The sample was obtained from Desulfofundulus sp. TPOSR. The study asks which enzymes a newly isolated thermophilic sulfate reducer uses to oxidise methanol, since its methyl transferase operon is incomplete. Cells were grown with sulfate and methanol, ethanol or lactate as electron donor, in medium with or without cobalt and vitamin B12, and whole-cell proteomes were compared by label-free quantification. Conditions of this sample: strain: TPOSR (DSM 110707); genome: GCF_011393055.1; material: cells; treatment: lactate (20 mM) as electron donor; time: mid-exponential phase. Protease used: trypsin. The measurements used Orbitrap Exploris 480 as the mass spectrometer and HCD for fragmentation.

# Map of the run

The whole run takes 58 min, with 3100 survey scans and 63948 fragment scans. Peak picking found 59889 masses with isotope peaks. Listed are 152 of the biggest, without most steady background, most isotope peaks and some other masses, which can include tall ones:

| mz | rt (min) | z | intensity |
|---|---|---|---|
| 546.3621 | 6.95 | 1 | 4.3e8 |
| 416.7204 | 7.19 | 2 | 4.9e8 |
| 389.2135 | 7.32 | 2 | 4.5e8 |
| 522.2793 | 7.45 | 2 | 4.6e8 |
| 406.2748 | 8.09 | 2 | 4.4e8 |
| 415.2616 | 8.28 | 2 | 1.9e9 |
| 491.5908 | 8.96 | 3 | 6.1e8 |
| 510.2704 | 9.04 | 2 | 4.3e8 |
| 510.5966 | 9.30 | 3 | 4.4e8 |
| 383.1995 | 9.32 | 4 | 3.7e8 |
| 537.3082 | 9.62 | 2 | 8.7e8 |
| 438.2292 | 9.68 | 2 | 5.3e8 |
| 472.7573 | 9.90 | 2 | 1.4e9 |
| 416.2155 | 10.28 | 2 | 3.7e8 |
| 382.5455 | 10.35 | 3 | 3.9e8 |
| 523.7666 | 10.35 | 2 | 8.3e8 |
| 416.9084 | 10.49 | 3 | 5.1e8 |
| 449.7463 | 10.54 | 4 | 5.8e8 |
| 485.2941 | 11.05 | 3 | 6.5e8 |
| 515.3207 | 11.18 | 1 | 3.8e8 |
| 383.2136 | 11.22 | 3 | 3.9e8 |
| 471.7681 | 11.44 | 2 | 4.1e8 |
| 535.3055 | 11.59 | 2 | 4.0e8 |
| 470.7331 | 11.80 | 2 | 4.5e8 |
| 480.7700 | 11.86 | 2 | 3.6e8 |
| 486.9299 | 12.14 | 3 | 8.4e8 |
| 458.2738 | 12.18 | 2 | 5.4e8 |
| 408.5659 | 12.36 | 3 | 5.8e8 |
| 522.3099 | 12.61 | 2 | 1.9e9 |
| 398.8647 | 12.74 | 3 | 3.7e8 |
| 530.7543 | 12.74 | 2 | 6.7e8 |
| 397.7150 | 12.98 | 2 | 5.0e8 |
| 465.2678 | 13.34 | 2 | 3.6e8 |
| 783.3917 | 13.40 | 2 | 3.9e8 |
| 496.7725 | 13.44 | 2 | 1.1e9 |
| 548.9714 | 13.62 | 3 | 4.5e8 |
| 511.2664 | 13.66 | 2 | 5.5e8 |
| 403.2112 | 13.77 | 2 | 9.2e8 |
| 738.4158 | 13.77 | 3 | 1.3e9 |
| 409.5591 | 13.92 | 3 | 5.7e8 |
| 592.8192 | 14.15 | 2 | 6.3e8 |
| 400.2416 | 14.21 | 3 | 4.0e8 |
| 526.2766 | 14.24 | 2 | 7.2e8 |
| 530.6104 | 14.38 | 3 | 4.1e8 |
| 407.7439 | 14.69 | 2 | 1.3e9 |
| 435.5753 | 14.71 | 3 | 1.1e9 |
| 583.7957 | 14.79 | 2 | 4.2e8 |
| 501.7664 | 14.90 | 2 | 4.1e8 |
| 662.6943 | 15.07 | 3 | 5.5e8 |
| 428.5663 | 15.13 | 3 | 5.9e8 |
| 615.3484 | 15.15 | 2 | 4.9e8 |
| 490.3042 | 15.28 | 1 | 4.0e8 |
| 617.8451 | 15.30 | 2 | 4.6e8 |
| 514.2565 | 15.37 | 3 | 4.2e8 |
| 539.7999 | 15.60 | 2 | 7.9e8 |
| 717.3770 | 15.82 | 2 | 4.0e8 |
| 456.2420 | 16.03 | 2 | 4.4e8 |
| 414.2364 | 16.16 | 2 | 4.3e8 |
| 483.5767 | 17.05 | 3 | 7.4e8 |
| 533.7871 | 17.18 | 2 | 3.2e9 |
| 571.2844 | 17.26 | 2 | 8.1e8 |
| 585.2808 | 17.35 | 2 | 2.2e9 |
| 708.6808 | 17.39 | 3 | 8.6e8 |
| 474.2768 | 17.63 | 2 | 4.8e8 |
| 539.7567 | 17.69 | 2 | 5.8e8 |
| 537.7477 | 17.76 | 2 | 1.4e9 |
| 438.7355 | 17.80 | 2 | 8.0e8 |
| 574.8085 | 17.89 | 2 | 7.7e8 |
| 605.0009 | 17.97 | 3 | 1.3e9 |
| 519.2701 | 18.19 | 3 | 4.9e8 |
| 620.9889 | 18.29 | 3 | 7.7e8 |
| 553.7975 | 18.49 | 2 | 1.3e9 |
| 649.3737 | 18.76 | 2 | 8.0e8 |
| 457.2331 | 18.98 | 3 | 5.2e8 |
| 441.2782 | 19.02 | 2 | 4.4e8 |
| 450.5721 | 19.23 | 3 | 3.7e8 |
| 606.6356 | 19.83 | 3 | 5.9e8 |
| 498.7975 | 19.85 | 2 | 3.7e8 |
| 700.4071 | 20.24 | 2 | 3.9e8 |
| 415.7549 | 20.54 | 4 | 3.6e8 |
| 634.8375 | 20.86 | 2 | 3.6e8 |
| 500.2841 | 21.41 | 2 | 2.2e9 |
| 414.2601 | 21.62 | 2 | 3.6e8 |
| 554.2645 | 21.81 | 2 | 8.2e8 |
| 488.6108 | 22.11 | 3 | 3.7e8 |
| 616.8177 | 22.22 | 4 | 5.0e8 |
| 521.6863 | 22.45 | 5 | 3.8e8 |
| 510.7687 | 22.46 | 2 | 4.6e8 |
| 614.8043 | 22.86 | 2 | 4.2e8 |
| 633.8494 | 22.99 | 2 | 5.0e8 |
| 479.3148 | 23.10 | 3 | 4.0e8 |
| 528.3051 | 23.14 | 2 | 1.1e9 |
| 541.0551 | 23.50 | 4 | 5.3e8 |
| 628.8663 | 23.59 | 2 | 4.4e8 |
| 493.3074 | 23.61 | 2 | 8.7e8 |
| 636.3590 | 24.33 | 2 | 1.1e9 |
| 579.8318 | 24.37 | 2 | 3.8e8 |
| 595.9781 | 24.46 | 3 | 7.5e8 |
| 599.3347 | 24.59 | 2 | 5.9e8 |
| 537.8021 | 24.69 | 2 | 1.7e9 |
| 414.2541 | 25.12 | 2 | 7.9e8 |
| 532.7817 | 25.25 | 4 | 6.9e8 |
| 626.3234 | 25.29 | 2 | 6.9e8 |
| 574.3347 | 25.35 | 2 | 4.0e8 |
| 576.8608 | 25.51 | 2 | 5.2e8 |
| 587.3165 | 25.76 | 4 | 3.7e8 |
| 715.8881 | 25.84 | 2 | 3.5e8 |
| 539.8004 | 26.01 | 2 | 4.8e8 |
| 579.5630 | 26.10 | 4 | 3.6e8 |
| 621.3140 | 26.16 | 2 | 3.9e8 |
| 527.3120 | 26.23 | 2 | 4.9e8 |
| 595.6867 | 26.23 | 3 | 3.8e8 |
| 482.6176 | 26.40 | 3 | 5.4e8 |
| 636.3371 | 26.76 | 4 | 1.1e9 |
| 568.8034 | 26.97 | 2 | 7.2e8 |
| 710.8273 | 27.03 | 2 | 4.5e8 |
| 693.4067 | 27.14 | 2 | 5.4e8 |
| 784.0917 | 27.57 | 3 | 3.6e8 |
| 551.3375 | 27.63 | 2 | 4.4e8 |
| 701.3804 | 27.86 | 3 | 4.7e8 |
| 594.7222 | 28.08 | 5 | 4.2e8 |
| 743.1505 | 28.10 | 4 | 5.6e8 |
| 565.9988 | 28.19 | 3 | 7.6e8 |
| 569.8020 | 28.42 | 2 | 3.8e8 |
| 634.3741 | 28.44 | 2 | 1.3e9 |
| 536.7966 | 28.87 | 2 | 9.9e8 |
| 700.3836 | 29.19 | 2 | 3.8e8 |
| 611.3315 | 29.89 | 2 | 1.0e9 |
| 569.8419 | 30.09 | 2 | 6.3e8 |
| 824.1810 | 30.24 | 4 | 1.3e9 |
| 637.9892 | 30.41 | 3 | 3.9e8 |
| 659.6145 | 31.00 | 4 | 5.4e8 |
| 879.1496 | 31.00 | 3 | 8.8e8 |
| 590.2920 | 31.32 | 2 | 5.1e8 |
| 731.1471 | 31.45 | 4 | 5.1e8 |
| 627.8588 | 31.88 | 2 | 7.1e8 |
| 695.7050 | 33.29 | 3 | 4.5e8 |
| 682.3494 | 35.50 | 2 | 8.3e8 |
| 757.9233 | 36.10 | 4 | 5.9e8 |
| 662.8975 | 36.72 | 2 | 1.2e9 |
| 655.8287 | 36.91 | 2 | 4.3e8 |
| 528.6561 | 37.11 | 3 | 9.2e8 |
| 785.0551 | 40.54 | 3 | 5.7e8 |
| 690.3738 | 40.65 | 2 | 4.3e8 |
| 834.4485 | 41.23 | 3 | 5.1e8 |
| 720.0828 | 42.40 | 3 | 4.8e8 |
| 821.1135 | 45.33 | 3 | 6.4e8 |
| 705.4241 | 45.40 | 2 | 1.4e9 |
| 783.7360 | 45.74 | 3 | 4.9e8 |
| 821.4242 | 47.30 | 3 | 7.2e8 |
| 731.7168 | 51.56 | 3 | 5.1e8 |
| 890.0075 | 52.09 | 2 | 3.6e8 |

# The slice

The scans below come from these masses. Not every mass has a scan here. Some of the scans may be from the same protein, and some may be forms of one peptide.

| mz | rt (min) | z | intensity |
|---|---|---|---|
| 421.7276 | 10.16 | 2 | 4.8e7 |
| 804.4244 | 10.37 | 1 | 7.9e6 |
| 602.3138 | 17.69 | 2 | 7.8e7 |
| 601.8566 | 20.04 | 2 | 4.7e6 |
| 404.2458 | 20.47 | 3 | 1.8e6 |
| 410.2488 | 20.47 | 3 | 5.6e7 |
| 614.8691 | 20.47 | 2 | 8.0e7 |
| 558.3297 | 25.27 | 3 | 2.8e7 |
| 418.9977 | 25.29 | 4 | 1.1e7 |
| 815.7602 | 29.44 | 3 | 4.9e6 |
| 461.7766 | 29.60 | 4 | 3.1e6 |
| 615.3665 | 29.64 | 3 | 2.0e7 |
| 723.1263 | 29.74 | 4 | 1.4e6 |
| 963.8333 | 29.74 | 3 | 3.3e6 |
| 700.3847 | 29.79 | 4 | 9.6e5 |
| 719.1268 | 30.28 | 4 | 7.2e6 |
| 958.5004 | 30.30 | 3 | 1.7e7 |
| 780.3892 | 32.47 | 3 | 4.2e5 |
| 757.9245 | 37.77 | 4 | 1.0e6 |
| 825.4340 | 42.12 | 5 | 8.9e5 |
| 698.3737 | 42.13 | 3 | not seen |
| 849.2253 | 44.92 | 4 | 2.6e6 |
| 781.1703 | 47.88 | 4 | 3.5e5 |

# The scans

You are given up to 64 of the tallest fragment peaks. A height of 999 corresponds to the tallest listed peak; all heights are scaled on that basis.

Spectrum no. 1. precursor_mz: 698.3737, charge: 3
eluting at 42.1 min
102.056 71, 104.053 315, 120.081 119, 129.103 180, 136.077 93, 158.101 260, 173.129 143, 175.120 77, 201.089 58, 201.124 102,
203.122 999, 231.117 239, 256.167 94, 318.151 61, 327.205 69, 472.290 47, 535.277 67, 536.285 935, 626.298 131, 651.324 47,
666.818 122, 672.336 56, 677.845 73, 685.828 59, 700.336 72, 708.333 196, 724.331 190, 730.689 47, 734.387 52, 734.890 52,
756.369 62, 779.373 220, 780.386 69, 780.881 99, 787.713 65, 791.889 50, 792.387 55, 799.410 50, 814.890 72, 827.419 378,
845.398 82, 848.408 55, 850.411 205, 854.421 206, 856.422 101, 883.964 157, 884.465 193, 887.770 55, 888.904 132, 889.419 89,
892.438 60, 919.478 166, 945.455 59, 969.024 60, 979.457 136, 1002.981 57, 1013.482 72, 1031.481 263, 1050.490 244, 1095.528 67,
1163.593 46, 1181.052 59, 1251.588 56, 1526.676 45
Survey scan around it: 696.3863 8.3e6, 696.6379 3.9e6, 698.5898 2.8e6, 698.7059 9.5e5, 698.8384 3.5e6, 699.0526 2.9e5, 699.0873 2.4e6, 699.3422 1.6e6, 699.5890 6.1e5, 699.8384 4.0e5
Best candidate: GVVAIGEIGLDYYRDLSPR
P(correct): 0.99
Peak assignments:
175.120: y1
472.290: y4
535.277: y8^2
677.845: y11^2
734.387: y12^2
827.419: y14^2
883.964: y15^2
919.478: y16^2
969.024: y17^2
256.167: b3
327.205: b4
129.103: a2
102.056: E immonium
136.077: Y immonium
734.890: y12^2 13C
884.465: y15^2 13C

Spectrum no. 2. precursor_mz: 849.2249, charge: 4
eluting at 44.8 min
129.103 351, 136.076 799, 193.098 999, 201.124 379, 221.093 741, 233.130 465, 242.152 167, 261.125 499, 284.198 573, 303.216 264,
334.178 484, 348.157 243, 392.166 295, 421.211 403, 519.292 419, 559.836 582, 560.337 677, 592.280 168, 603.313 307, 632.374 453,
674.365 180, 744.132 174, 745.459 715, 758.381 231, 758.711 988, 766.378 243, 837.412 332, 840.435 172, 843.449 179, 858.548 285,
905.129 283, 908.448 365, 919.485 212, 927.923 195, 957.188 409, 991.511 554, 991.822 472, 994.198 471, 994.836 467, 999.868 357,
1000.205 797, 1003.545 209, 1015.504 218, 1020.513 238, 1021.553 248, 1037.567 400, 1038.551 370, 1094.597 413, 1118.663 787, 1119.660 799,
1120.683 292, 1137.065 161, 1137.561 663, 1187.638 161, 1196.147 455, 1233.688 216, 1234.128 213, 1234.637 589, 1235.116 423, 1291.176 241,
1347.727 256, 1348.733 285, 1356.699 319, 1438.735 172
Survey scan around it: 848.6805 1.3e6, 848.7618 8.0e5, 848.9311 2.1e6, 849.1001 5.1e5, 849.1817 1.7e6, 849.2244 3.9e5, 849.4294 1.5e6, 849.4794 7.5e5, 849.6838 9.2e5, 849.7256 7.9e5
Best candidate: LGIIQIVEHPALDAARKGFLETLAANGYVEGK
P(correct): 0.90
Peak assignments:
766.378: y7
837.412: y8
908.448: y9
1196.147: y23^2
843.449: y24^3
919.485: y26^3
957.188: y27^3
999.868: y28^3
1037.567: y29^3
284.198: b3
129.103: y1-H2O
840.435: y16-NH3^2
1187.638: y23-NH3^2
136.076: Y immonium
1000.205: y28^3 13C

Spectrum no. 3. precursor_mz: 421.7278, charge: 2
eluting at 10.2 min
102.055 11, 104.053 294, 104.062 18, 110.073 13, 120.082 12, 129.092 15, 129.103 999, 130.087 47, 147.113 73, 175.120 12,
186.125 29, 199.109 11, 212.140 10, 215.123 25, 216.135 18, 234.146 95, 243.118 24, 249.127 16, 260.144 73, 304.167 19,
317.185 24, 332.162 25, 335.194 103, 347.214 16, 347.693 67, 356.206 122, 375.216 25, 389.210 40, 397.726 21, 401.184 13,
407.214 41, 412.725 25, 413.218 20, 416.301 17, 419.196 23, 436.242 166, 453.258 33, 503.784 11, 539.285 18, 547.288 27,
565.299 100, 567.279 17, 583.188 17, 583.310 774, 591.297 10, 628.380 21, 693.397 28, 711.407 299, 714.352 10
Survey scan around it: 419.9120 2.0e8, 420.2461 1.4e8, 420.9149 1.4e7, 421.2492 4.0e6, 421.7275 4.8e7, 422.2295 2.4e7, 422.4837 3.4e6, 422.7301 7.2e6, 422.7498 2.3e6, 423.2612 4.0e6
Best candidate: MKFTTSK
P(correct): 0.99
Peak assignments:
147.113: y1
234.146: y2
335.194: y3
436.242: y4
583.310: y5
711.407: y6
356.206: y6^2
260.144: b2
407.214: b3
129.103: y1-H2O
130.087: y1-NH3
216.135: y2-H2O
317.185: y3-H2O
565.299: y5-H2O
693.397: y6-H2O
347.693: y6-NH3^2
243.118: b2-NH3
591.297: b5-H2O
412.725: p-H2O^2
413.218: p-NH3^2
249.127: int. FT
104.053: M immonium
120.082: F immonium

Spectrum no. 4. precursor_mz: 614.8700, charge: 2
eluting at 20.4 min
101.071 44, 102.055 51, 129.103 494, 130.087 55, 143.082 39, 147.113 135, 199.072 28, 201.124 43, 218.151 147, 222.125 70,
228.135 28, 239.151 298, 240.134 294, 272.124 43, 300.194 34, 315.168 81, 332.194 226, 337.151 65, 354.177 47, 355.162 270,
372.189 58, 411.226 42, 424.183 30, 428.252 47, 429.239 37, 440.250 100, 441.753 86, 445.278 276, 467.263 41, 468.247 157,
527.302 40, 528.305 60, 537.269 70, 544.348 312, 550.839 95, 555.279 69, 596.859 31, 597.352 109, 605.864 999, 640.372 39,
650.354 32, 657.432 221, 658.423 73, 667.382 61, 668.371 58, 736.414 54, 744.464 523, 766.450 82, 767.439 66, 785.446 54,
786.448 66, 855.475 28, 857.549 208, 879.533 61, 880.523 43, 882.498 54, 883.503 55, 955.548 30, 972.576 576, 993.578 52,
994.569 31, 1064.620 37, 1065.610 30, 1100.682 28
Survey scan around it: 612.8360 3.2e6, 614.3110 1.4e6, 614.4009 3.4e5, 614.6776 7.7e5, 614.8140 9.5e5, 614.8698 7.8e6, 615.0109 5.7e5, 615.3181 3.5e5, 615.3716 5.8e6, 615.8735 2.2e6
Best candidate: QKDLSIVLNAK
P(correct): 0.99
Peak assignments:
147.113: y1
218.151: y2
332.194: y3
445.278: y4
544.348: y5
657.432: y6
744.464: y7
857.549: y8
972.576: y9
1100.682: y10
550.839: y10^2
372.189: b3
129.103: y1-H2O
130.087: y1-NH3
201.124: y2-NH3
315.168: y3-NH3
428.252: y4-NH3
955.548: y9-NH3
239.151: b2-H2O
240.134: b2-NH3
354.177: b3-H2O
355.162: b3-NH3
467.263: b4-H2O
468.247: b4-NH3
555.279: b5-NH3
667.382: b6-H2O
766.450: b7-H2O
767.439: b7-NH3
879.533: b8-H2O
880.523: b8-NH3
993.578: b9-H2O
994.569: b9-NH3
1064.620: b10-H2O
101.071: a1
605.864: p-H2O^2
228.135: int. LN
300.194: int. SIV
429.239: int. DLSI

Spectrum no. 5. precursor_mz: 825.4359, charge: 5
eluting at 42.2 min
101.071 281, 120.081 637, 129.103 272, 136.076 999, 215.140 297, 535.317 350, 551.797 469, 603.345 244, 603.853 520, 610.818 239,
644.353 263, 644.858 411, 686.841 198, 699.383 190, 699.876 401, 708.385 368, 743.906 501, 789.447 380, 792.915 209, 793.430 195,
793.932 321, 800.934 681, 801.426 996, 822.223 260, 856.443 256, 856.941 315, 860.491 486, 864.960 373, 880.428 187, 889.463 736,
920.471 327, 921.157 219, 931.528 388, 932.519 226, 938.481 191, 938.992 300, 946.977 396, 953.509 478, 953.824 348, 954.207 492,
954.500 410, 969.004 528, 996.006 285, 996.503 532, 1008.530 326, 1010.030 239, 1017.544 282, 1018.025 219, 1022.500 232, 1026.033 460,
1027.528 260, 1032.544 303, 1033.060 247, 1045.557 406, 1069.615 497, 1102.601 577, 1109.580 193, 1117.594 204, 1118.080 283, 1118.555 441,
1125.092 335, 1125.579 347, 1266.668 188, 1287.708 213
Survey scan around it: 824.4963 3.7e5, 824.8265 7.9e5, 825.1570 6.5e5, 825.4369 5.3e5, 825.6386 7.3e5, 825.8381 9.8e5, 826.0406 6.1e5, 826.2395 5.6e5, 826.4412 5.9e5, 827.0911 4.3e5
Best candidate: KGFLETLAANGYVEGKNLQVDFQNAQGDQSTLQAIARK
P(correct): 0.90
Peak assignments:
1287.708: y12
644.353: y12^2
708.385: y13^2
743.906: y14^2
800.934: y15^2
864.960: y16^2
938.481: y17^2
996.006: y18^2
1109.580: y20^2
920.471: y25^3
789.447: b7
860.491: b8
931.528: b9
1045.557: b10
1102.601: b11
551.797: b11^2
953.509: b18^2
1017.544: b19^2
129.103: y1-H2O
699.383: y13-H2O^2
699.876: y13-NH3^2
856.443: y16-NH3^2
1008.530: b19-H2O^2
215.140: int. TL
101.071: Q immonium
120.081: F immonium
136.076: Y immonium
644.858: y12^2 13C
856.941: y16-NH3^2 13C
996.503: y18^2 13C

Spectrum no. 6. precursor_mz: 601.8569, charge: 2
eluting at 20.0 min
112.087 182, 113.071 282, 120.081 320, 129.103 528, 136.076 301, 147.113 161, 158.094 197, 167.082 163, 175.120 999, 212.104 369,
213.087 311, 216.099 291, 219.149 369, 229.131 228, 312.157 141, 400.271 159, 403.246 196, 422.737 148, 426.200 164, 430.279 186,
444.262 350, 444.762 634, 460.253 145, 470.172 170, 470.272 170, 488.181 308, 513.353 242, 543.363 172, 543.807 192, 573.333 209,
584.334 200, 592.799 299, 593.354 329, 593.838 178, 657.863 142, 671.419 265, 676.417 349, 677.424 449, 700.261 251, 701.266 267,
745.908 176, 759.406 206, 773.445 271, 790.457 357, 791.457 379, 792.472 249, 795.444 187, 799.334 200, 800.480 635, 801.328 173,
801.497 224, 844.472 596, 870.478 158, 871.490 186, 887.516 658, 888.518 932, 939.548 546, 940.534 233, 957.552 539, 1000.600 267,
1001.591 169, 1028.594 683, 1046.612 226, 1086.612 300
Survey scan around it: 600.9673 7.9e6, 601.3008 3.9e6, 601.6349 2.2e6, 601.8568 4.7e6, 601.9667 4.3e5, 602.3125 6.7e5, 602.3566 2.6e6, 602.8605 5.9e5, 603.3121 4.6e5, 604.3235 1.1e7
Best candidate: VFREQLALAR
P(correct): 0.99
Peak assignments:
175.120: y1
430.279: y4
543.363: y5
671.419: y6
403.246: b3
844.472: b7
422.737: b7^2
957.552: b8
1028.594: b9
158.094: y1-NH3
1086.612: y9-NH3
543.807: y9-NH3^2
229.131: b2-H2O
939.548: b8-H2O
940.534: b8-NH3
470.272: b8-H2O^2
219.149: a2
1000.600: a9
112.087: R-NH3 immonium
120.081: F immonium

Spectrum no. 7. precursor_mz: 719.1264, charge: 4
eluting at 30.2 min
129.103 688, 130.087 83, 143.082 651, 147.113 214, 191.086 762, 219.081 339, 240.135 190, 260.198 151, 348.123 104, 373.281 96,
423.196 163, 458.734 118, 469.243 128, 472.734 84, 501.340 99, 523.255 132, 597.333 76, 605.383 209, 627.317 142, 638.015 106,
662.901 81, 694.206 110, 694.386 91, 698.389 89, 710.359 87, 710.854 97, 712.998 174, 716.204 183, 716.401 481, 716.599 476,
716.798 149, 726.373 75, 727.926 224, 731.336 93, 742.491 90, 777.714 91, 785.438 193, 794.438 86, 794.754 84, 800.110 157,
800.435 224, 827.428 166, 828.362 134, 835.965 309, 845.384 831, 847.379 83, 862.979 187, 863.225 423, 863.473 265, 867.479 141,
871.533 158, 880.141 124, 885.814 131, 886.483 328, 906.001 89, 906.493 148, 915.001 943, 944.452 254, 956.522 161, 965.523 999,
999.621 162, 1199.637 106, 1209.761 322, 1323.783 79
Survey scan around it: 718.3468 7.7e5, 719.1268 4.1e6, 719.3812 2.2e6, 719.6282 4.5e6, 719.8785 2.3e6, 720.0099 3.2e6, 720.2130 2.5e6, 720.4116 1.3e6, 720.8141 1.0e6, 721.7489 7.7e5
Best candidate: SMEKPGTNVTGTTDMNPIKEQLQLLK
P(correct): 0.99
Peak assignments:
147.113: y1
260.198: y2
373.281: y3
501.340: y4
742.491: y6
871.533: y7
999.621: y8
1209.761: y10
605.383: y10^2
727.926: y12^2
785.438: y13^2
835.965: y14^2
886.483: y15^2
915.001: y16^2
965.523: y17^2
1199.637: y22^2
885.814: y24^3
219.081: b2
348.123: b3
731.336: b7
845.384: b8
423.196: b8^2
944.452: b9
472.734: b9^2
523.255: b10^2
129.103: y1-H2O
130.087: y1-NH3
906.001: y16-H2O^2
906.493: y16-NH3^2
956.522: y17-H2O^2
828.362: b8-NH3
191.086: a2
469.243: int. PGTNV

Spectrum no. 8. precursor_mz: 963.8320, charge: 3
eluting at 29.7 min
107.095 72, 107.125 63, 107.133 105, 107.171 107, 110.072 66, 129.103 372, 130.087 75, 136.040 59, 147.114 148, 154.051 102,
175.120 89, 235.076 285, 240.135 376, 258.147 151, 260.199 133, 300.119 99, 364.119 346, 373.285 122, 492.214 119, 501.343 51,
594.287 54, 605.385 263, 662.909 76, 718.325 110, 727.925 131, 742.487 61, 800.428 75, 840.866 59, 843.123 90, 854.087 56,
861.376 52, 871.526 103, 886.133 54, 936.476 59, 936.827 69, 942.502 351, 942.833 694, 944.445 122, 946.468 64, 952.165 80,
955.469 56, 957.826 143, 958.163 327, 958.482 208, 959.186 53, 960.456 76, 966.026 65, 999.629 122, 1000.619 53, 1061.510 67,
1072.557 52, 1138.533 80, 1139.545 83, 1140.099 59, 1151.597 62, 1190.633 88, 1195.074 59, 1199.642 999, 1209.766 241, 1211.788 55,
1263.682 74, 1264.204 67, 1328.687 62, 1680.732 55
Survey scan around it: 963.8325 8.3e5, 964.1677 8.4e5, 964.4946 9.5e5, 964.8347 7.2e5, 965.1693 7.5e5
Relative to scan 7, the neutral mass is about 16.00 Da heavier. Recurring here: scan 7's y4, y6, y7, y8, y10, y10^2, y12^2 and y22^2. Shifted by that mass: that scan's b2 to 235.076, b3 to 364.119, b8 to 861.376, b9 to 960.456.
Best candidate: SM(+15.99)EKPGTNVTGTTDMNPIKEQLQLLK
P(correct): 0.99
Peak assignments:
147.114: y1
260.199: y2
373.285: y3
501.343: y4
742.487: y6
871.526: y7
999.629: y8
1209.766: y10
605.385: y10^2
727.925: y12^2
1199.642: y22^2
1263.682: y23^2
235.076: b2
364.119: b3
492.214: b4
861.376: b8
960.456: b9
1061.510: b10
718.325: b14^2
1680.732: b16
840.866: b16^2
1138.533: b21^2
1195.074: b22^2
129.103: y1-H2O
130.087: y1-NH3
1190.633: y22-H2O^2
300.119: b3-CH4SO
942.502: p-CH4SO^3
957.826: p-H2O^3
958.163: p-NH3^3
240.135: int. EK-H2O
258.147: int. EK
942.833: p-CH4SO^3 13C

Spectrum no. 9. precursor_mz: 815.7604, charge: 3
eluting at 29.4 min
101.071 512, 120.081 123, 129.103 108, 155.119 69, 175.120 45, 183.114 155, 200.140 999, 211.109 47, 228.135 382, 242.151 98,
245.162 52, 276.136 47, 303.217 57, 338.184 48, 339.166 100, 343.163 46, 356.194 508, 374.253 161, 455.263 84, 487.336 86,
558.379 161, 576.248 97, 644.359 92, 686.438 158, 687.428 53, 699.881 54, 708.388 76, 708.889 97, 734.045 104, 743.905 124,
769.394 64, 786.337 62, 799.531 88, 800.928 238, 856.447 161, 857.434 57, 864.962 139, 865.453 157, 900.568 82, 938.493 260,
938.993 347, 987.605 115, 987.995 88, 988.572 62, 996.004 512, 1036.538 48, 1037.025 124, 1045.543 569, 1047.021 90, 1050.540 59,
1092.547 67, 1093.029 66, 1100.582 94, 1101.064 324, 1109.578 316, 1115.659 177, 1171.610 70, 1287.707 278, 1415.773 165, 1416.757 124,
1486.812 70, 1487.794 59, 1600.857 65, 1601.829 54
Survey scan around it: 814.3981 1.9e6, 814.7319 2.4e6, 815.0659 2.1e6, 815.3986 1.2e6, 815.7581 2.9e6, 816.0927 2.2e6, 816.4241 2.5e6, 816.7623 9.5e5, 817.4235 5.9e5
Relative to scan 5, this peptide measures about 1677.88 Da lighter. Recurring here: scan 5's y12^2, y13^2, y14^2, y15^2, y16^2, y17^2, y18^2 and y20^2.
Best candidate: NLQVDFQNAQGDQSTLQAIARK
P(correct): 0.99
Peak assignments:
303.217: y2
374.253: y3
487.336: y4
558.379: y5
686.438: y6
799.531: y7
900.568: y8
987.605: y9
1115.659: y10
1287.707: y12
644.359: y12^2
1415.773: y13
708.388: y13^2
1486.812: y14
743.905: y14^2
1600.857: y15
800.928: y15^2
864.962: y16^2
938.493: y17^2
996.004: y18^2
1045.543: y19^2
1109.578: y20^2
228.135: b2
356.194: b3
455.263: b4
129.103: y1-H2O
699.881: y13-NH3^2
856.447: y16-NH3^2
1036.538: y19-H2O^2
1037.025: y19-NH3^2
1100.582: y20-H2O^2
1101.064: y20-NH3^2
211.109: b2-NH3
338.184: b3-H2O
339.166: b3-NH3
200.140: a2
242.151: int. LQ
276.136: int. FQ
343.163: int. QVD
101.071: Q immonium
120.081: F immonium
708.889: y13^2 13C
938.993: y17^2 13C

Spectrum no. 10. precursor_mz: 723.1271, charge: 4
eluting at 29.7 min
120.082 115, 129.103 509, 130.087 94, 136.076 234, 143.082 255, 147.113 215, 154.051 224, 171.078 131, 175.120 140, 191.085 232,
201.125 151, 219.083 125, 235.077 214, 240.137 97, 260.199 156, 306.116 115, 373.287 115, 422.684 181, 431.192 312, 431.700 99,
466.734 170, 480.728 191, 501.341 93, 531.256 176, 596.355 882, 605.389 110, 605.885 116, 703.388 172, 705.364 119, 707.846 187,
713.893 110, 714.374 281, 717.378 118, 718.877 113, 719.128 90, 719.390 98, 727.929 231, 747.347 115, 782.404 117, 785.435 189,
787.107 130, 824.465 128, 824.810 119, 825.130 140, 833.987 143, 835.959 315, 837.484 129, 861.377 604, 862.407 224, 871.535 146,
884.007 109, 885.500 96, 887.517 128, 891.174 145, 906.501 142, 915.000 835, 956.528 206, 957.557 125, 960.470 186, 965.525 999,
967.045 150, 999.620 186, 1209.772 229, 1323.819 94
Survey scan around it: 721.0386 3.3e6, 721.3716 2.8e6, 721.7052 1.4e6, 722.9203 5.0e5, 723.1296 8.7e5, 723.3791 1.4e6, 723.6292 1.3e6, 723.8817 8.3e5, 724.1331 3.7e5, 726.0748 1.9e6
The same neutral mass as scan 8, in a different charge state and at about the same time. The peaks in common include scan 8's y2, y3, y4, y7, y8, y10, y10^2 and y12^2.
Best candidate: SM(+15.99)EKPGTNVTGTTDMNPIKEQLQLLK
P(correct): 0.98
Peak assignments:
147.113: y1
260.199: y2
373.287: y3
501.341: y4
871.535: y7
999.620: y8
1209.772: y10
605.389: y10^2
1323.819: y11
727.929: y12^2
785.435: y13^2
835.959: y14^2
915.000: y16^2
965.525: y17^2
235.077: b2
747.347: b7
861.377: b8
431.192: b8^2
960.470: b9
480.728: b9^2
531.256: b10^2
129.103: y1-H2O
130.087: y1-NH3
906.501: y16-NH3^2
956.528: y17-H2O^2
171.078: b2-CH4SO
422.684: b8-NH3^2
718.877: p-NH3^4
201.125: int. VT
719.128: p-NH3^4 13C

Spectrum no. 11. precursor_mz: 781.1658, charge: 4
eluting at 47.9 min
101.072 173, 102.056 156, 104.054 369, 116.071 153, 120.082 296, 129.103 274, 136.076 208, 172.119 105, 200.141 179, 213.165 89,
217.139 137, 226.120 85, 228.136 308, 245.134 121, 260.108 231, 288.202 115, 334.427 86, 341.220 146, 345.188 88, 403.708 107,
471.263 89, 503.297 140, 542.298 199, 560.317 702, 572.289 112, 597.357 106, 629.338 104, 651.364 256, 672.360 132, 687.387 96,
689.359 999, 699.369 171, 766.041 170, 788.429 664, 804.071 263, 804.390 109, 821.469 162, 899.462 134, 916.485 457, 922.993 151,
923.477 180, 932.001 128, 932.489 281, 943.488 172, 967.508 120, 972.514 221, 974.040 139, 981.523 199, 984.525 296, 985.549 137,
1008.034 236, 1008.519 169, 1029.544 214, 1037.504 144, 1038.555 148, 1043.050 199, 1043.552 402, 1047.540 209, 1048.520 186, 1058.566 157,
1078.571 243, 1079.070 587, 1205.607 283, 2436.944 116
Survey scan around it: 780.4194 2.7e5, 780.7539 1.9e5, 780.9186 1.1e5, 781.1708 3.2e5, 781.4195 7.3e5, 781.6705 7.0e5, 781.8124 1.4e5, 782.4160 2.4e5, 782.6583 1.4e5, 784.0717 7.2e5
Best candidate: QVLFAVSTDETRPIFTGVLMQVT(+27.99)GSQLR
P(correct): 0.40
Close rivals: anything else (prob. 0.60)
Peak assignments:
288.202: y2
503.297: y4
560.317: y5
689.359: y6
345.188: y6^2
788.429: y7
916.485: y8
1047.540: y9
228.136: b2
341.220: b3
932.001: b17^2
981.523: b18^2
899.462: y8-NH3
572.289: y10-NH3^2
1008.034: y18-NH3^2
471.263: b4-NH3
542.298: b5-NH3
943.488: b9-H2O
922.993: b17-H2O^2
923.477: b17-NH3^2
972.514: b18-H2O^2
1029.544: b19-NH3^2
101.072: a1
200.141: a2
217.139: int. LM-CO
245.134: int. LM
260.108: int. MQ
102.056: E immonium
104.054: M immonium
120.082: F immonium

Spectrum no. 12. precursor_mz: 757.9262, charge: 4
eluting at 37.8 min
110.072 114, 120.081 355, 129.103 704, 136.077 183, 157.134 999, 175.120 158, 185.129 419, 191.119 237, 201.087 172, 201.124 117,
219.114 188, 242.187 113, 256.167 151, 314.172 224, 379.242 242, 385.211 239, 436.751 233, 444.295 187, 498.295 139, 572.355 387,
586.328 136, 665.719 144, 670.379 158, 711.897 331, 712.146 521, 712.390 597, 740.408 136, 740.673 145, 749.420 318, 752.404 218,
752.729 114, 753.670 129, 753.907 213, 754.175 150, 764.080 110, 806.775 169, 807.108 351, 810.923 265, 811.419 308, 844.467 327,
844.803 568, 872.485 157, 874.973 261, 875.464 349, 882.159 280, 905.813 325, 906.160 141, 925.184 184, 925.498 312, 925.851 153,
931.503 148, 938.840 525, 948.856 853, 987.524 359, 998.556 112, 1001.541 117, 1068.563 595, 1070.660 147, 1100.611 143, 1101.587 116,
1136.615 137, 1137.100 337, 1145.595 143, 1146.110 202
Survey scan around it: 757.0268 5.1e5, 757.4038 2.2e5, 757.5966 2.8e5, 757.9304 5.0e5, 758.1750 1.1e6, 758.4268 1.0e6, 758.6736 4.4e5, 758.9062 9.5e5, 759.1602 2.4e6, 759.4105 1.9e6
Best candidate: unassigned

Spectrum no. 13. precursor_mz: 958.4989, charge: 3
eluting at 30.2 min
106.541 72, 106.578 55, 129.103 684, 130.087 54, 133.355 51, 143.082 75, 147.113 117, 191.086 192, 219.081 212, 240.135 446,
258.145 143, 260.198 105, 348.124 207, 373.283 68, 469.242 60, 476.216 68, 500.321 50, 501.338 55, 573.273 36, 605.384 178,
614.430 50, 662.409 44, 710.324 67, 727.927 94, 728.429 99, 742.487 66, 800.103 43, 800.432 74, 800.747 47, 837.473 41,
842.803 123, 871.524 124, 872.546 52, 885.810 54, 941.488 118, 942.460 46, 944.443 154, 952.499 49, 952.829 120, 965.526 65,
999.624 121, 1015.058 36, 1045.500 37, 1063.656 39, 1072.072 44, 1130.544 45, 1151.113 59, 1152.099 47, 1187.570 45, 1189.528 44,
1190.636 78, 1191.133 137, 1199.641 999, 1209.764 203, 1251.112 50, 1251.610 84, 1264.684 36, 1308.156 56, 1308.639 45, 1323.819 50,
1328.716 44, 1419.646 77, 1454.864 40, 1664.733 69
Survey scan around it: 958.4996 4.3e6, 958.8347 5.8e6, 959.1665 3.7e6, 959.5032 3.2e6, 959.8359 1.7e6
Same neutral mass as scan 7, in a different charge state and at about the same time. The peaks in common include that scan's y7, y8, y10, y10^2, y12^2, y17^2, y22^2 and y24^3.
Best candidate: SMEKPGTNVTGTTDMNPIKEQLQLLK
P(correct): 0.99
Peak assignments:
147.113: y1
260.198: y2
373.283: y3
501.338: y4
614.430: y5
742.487: y6
871.524: y7
999.624: y8
500.321: y8^2
1209.764: y10
605.384: y10^2
1323.819: y11
662.409: y11^2
1454.864: y12
727.927: y12^2
965.526: y17^2
1015.058: y18^2
1072.072: y19^2
1151.113: y21^2
1199.641: y22^2
885.810: y24^3
219.081: b2
348.124: b3
476.216: b4
573.273: b5
944.443: b9
1045.500: b10
1419.646: b14
710.324: b14^2
1664.733: b16
1130.544: b21^2
1251.112: b23^2
129.103: y1-H2O
130.087: y1-NH3
1190.636: y22-H2O^2
1191.133: y22-NH3^2
191.086: a2
952.499: p-H2O^3
952.829: p-NH3^3
240.135: int. EK-H2O
258.145: int. EK
469.242: int. PGTNV
728.429: y12^2 13C
1251.610: b23^2 13C

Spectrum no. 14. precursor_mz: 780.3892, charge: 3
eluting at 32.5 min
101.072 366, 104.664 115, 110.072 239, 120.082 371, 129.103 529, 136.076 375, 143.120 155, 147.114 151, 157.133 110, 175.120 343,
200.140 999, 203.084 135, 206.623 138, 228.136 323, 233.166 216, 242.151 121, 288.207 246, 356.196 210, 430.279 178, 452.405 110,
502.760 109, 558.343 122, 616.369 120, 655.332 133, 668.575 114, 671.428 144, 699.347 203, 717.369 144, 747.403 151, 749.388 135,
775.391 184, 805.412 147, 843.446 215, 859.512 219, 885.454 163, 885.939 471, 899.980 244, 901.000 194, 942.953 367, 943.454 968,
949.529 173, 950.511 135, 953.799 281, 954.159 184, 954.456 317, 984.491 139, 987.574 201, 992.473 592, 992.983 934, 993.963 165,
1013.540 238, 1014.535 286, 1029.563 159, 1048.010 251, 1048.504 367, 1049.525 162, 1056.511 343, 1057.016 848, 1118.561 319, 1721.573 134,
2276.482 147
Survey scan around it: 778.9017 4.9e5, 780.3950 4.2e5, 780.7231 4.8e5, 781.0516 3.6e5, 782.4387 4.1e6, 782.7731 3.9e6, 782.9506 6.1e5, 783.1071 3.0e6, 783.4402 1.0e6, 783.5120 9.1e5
Against scan 9, this peptide measures about 106.11 Da lighter. Recurring here: scan 9's b2 and b3. Shifted by that mass, divided by the ion's charge: that scan's y13^2 to 655.332 (y12^2 here), y17^2 to 885.454 (y16^2 here), y18^2 to 942.953 (y17^2 here), y19^2 to 992.473 (y18^2 here), y20^2 to 1056.511 (y19^2 here).
Best candidate: NLQVDFQNAQGDQSTLQAIAR + a sodium ion in place of a proton (+21.982 Da) (site open)
P(correct): 0.90
Peak assignments:
175.120: y1
430.279: y4
558.343: y5
671.428: y6
859.512: y8
987.574: y9
655.332: y12^2
885.454: y16^2
942.953: y17^2
992.473: y18^2
1056.511: y19^2
228.136: b2
356.196: b3
717.369: b6
1048.010: y19-NH3^2
699.347: b6-H2O
200.140: a2
101.072: Q immonium
120.082: F immonium
992.983: y18^2 13C
1048.504: y19-NH3^2 13C
1057.016: y19^2 13C

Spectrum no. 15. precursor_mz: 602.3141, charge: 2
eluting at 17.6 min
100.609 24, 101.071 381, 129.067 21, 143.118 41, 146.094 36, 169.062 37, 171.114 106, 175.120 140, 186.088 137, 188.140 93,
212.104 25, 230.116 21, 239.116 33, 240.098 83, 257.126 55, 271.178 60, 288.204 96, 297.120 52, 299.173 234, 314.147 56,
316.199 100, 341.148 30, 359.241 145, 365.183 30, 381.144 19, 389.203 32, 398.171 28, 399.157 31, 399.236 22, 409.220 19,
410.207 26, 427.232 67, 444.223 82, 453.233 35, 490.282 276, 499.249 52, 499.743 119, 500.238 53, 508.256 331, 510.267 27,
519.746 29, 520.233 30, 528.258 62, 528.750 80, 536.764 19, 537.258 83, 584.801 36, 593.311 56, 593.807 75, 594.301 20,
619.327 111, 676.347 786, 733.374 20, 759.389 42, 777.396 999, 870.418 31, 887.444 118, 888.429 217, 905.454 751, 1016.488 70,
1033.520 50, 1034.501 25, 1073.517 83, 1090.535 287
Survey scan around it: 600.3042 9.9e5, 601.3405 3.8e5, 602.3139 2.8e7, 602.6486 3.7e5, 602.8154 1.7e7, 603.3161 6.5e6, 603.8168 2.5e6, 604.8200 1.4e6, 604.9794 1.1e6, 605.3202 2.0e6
Best candidate: LGQQTGEMALR
P(correct): 0.99
Peak assignments:
175.120: y1
288.204: y2
359.241: y3
490.282: y4
619.327: y5
676.347: y6
777.396: y7
389.203: y7^2
905.454: y8
453.233: y8^2
1033.520: y9
1090.535: y10
171.114: b2
299.173: b3
427.232: b4
759.389: y7-H2O
887.444: y8-H2O
888.429: y8-NH3
444.223: y8-H2O^2
1016.488: y9-NH3
508.256: y9-H2O^2
1073.517: y10-NH3
536.764: y10-H2O^2
537.258: y10-NH3^2
409.220: b4-H2O
410.207: b4-NH3
510.267: b5-H2O
143.118: a2
271.178: a3
399.236: a4
593.311: p-H2O^2
186.088: int. GQ
212.104: int. QT-H2O
230.116: int. QT
257.126: int. QQ
314.147: int. GQQ
101.071: Q immonium
593.807: p-H2O^2 13C

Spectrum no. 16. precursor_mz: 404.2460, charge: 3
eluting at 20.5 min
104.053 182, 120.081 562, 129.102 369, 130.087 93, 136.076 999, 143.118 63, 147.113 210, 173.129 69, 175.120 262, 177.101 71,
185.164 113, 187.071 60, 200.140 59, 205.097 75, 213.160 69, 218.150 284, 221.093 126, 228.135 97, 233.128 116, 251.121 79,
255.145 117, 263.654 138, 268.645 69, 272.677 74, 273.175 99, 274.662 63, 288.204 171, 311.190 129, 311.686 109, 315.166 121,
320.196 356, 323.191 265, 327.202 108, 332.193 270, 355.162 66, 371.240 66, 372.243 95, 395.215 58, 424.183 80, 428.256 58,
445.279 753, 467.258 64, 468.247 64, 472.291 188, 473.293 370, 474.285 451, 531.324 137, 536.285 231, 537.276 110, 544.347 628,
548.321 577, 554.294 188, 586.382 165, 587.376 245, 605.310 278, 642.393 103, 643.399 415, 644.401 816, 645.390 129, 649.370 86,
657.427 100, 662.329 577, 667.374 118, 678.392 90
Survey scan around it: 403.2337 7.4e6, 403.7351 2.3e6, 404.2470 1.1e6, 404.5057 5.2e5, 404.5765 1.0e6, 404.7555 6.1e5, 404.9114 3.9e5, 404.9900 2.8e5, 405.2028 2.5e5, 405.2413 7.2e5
Against scan 4, the neutral mass is about 18.01 Da lighter. The peaks in common include scan 4's y1, y2, y3, y4, y5 and y6.
Best candidate: QKDLS(-18.01)IVLNAK
P(correct): 0.90
Peak assignments:
147.113: y1
218.150: y2
332.193: y3
445.279: y4
544.347: y5
272.677: y5^2
657.427: y6
554.294: b5
667.374: b6
129.102: y1-H2O
130.087: y1-NH3
200.140: y2-H2O
315.166: y3-NH3
428.256: y4-NH3
355.162: b3-NH3
467.258: b4-H2O
468.247: b4-NH3
536.285: b5-H2O
268.645: b5-H2O^2
649.370: b6-H2O
327.202: int. VLN

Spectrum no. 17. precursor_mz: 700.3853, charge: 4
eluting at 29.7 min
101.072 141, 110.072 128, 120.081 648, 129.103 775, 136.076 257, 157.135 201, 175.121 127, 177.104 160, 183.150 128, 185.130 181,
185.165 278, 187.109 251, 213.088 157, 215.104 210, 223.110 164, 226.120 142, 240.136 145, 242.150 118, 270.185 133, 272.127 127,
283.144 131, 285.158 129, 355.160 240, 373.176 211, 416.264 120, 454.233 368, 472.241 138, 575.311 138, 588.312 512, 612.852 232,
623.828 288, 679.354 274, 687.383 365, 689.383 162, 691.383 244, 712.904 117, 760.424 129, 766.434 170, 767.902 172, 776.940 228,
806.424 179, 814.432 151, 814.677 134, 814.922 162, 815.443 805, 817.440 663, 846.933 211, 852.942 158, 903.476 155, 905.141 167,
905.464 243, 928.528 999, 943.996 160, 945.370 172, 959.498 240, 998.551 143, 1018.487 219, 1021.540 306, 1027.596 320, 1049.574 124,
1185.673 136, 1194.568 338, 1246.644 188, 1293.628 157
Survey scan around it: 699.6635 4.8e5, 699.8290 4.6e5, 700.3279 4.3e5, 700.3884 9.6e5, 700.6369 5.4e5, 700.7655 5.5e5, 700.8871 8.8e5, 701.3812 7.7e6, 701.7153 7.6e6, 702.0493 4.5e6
Best candidate: KKNLDLLVANDVTQPGAGFGADTNIVK
P(correct): 0.90
Peak assignments:
689.383: y6
760.424: y7
817.440: y8
1021.540: y10
1246.644: y13
623.828: y13^2
129.103: b2^2
612.852: b11^2
712.904: b13^2
776.940: b14^2
679.354: y14-NH3^2
226.120: int. PGA
285.158: int. VAN
101.072: Q immonium
120.081: F immonium
Probable second peptide in the scan: DVGTVIQVGDGIAR (2+, m/z 700.39): y1 175.121, b2 215.104, b3 272.127, b4 373.176, y4 416.264, b5 472.241, y6 588.312, y7 687.383, y8 815.443, y9 928.528, y10 1027.596

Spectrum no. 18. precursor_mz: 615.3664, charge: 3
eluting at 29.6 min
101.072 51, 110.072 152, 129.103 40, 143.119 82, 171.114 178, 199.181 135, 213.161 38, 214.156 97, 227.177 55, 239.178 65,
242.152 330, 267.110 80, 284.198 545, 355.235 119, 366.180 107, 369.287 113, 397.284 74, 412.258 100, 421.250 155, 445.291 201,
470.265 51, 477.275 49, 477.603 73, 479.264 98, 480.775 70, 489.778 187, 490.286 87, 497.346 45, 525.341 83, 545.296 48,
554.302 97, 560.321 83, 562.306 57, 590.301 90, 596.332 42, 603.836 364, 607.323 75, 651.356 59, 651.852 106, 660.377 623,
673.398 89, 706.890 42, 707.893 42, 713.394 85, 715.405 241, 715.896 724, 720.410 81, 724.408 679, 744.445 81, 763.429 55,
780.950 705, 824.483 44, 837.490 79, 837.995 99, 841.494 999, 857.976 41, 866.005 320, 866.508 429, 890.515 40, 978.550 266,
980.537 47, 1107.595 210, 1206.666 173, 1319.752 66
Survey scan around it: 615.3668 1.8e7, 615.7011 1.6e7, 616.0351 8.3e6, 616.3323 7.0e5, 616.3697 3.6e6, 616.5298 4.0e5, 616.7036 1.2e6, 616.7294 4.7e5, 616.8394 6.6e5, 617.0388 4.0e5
Best candidate: LGIIQIVEHPALDAARK
P(correct): 0.99
Peak assignments:
445.291: y4
560.321: y5
673.398: y6
744.445: y7
841.494: y8
421.250: y8^2
978.550: y9
489.778: y9^2
1107.595: y10
554.302: y10^2
1206.666: y11
603.836: y11^2
1319.752: y12
660.377: y12^2
724.408: y13^2
780.950: y14^2
837.490: y15^2
866.005: y16^2
171.114: b2
284.198: b3
397.284: b4
525.341: b5
129.103: y1-H2O
480.775: y9-H2O^2
545.296: y10-H2O^2
715.405: y13-H2O^2
715.896: y13-NH3^2
143.119: a2
369.287: a4
497.346: a5
199.181: int. II-CO
213.161: int. IV
214.156: int. IQ-CO
227.177: int. II
242.152: int. IQ
267.110: int. EH
355.235: int. IIQ
366.180: int. VEH
412.258: int. GIIQ
470.265: int. QIVE
479.264: int. IVEH
101.072: Q immonium
110.072: H immonium
837.995: y15^2 13C
866.508: y16^2 13C

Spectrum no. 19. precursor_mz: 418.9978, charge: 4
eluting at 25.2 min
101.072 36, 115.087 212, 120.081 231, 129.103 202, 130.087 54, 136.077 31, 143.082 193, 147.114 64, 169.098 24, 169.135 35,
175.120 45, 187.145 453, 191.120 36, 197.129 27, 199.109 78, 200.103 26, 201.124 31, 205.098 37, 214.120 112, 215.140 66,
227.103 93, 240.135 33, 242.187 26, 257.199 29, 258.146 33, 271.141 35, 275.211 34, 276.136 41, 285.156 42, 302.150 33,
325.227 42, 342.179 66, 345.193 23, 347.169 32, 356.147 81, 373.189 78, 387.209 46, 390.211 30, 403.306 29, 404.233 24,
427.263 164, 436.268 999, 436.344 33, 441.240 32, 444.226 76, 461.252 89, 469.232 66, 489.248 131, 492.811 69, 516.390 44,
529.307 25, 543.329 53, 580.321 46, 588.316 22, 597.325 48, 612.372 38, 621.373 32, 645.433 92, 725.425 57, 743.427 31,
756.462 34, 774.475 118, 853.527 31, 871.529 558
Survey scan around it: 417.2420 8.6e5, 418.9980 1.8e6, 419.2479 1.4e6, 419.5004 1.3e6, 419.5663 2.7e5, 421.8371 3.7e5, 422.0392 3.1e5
Best candidate: AAAAFGVTIPEELKKK
P(correct): 0.99
Peak assignments:
147.114: y1
275.211: y2
403.306: y3
516.390: y4
645.433: y5
774.475: y6
871.529: y7
436.268: y7^2
492.811: y8^2
543.329: y9^2
143.082: b2
214.120: b3
285.156: b4
489.248: b6
588.316: b7
129.103: y1-H2O
130.087: y1-NH3
257.199: y2-H2O
756.462: y6-H2O
427.263: y7-H2O^2
612.372: y11-H2O^2
115.087: a2
461.252: a6
187.145: int. TI-CO
197.129: int. TI-H2O
199.109: int. PE-CO
201.124: int. VT
205.098: int. FG
215.140: int. TI
227.103: int. PE
240.135: int. GVT-H2O
242.187: int. LK
258.146: int. GVT
276.136: int. AFG
356.147: int. PEE
441.240: int. TIPE
469.232: int. IPEE
597.325: int. PEELK
725.425: int. PEELKK
120.081: F immonium

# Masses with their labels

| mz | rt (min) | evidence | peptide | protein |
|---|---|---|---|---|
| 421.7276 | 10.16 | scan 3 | MKFTTSK | Beta sliding clamp (A0A1M6D1A6) |
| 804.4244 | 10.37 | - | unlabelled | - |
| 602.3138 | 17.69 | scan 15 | LGQQTGEMALR | Putative ABC transport system substrate-binding protein (A0A1M6JRJ3) |
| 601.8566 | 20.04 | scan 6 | VFREQLALAR | TatD DNase family protein (A0A1M6HVH7) |
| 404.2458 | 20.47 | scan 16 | QKDLS(-18.01)IVLNAK | Putative ABC transport system substrate-binding protein (A0A1M6JRJ3) |
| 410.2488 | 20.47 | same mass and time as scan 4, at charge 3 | QKDLSIVLNAK | Putative ABC transport system substrate-binding protein (A0A1M6JRJ3) |
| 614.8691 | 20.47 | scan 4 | QKDLSIVLNAK | Putative ABC transport system substrate-binding protein (A0A1M6JRJ3) |
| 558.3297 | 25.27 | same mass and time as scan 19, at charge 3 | AAAAFGVTIPEELKKK | Putative ABC transport system substrate-binding protein (A0A1M6JRJ3) |
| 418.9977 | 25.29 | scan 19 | AAAAFGVTIPEELKKK | Putative ABC transport system substrate-binding protein (A0A1M6JRJ3) |
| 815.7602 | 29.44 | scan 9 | NLQVDFQNAQGDQSTLQAIARK | Putative ABC transport system substrate-binding protein (A0A1M6JRJ3) |
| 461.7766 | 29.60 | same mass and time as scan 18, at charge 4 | LGIIQIVEHPALDAARK | Putative ABC transport system substrate-binding protein (A0A1M6JRJ3) |
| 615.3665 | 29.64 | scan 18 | LGIIQIVEHPALDAARK | Putative ABC transport system substrate-binding protein (A0A1M6JRJ3) |
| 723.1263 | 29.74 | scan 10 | SM(+15.99)EKPGTNVTGTTDMNPIKEQLQLLK | Putative ABC transport system substrate-binding protein (A0A1M6JRJ3) |
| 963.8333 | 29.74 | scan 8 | SM(+15.99)EKPGTNVTGTTDMNPIKEQLQLLK | Putative ABC transport system substrate-binding protein (A0A1M6JRJ3) |
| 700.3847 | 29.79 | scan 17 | KKNLDLLVANDVTQPGAGFGADTNIVK | coaBC |
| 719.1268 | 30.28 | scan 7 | SMEKPGTNVTGTTDMNPIKEQLQLLK | Putative ABC transport system substrate-binding protein (A0A1M6JRJ3) |
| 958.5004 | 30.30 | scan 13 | SMEKPGTNVTGTTDMNPIKEQLQLLK | Putative ABC transport system substrate-binding protein (A0A1M6JRJ3) |
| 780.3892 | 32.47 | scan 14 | NLQVDFQNAQGDQSTLQAIAR with a sodium ion in place of a proton (+21.982 Da); the site is not settled | Putative ABC transport system substrate-binding protein (A0A1M6JRJ3) |
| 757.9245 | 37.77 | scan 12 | unlabelled | - |
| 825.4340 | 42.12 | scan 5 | KGFLETLAANGYVEGKNLQVDFQNAQGDQSTLQAIARK | Putative ABC transport system substrate-binding protein (A0A1M6JRJ3) |
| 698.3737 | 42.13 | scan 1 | GVVAIGEIGLDYYRDLSPR | TatD DNase family protein (A0A1M6HVH7) |
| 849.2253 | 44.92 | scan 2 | LGIIQIVEHPALDAARKGFLETLAANGYVEGK | Putative ABC transport system substrate-binding protein (A0A1M6JRJ3) |
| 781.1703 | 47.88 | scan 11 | QVLFAVSTDETRPIFTGVLMQVT(+27.99)GSQLR (only a guess) | Beta sliding clamp (A0A1M6D1A6), if the peptide is right |

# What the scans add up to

- Scans 1 and 6: 2 peptides of TatD DNase family protein (SAMN02745219_02115, A0A1M6HVH7, Desulfofundulus thermosubterraneus). These scans cover residues 88-106 and 112-121 of its 277 residues.
- Scans 2, 4, 5, 7, 8, 9, 10, 13, 14, 15, 16, 18 and 19: 9 peptides of Putative ABC transport system substrate-binding protein (SAMN02745219_02680, A0A1M6JRJ3, Desulfofundulus thermosubterraneus). These scans cover residues 38-91, 136-161, 273-283 and 298-324 of its 330 residues.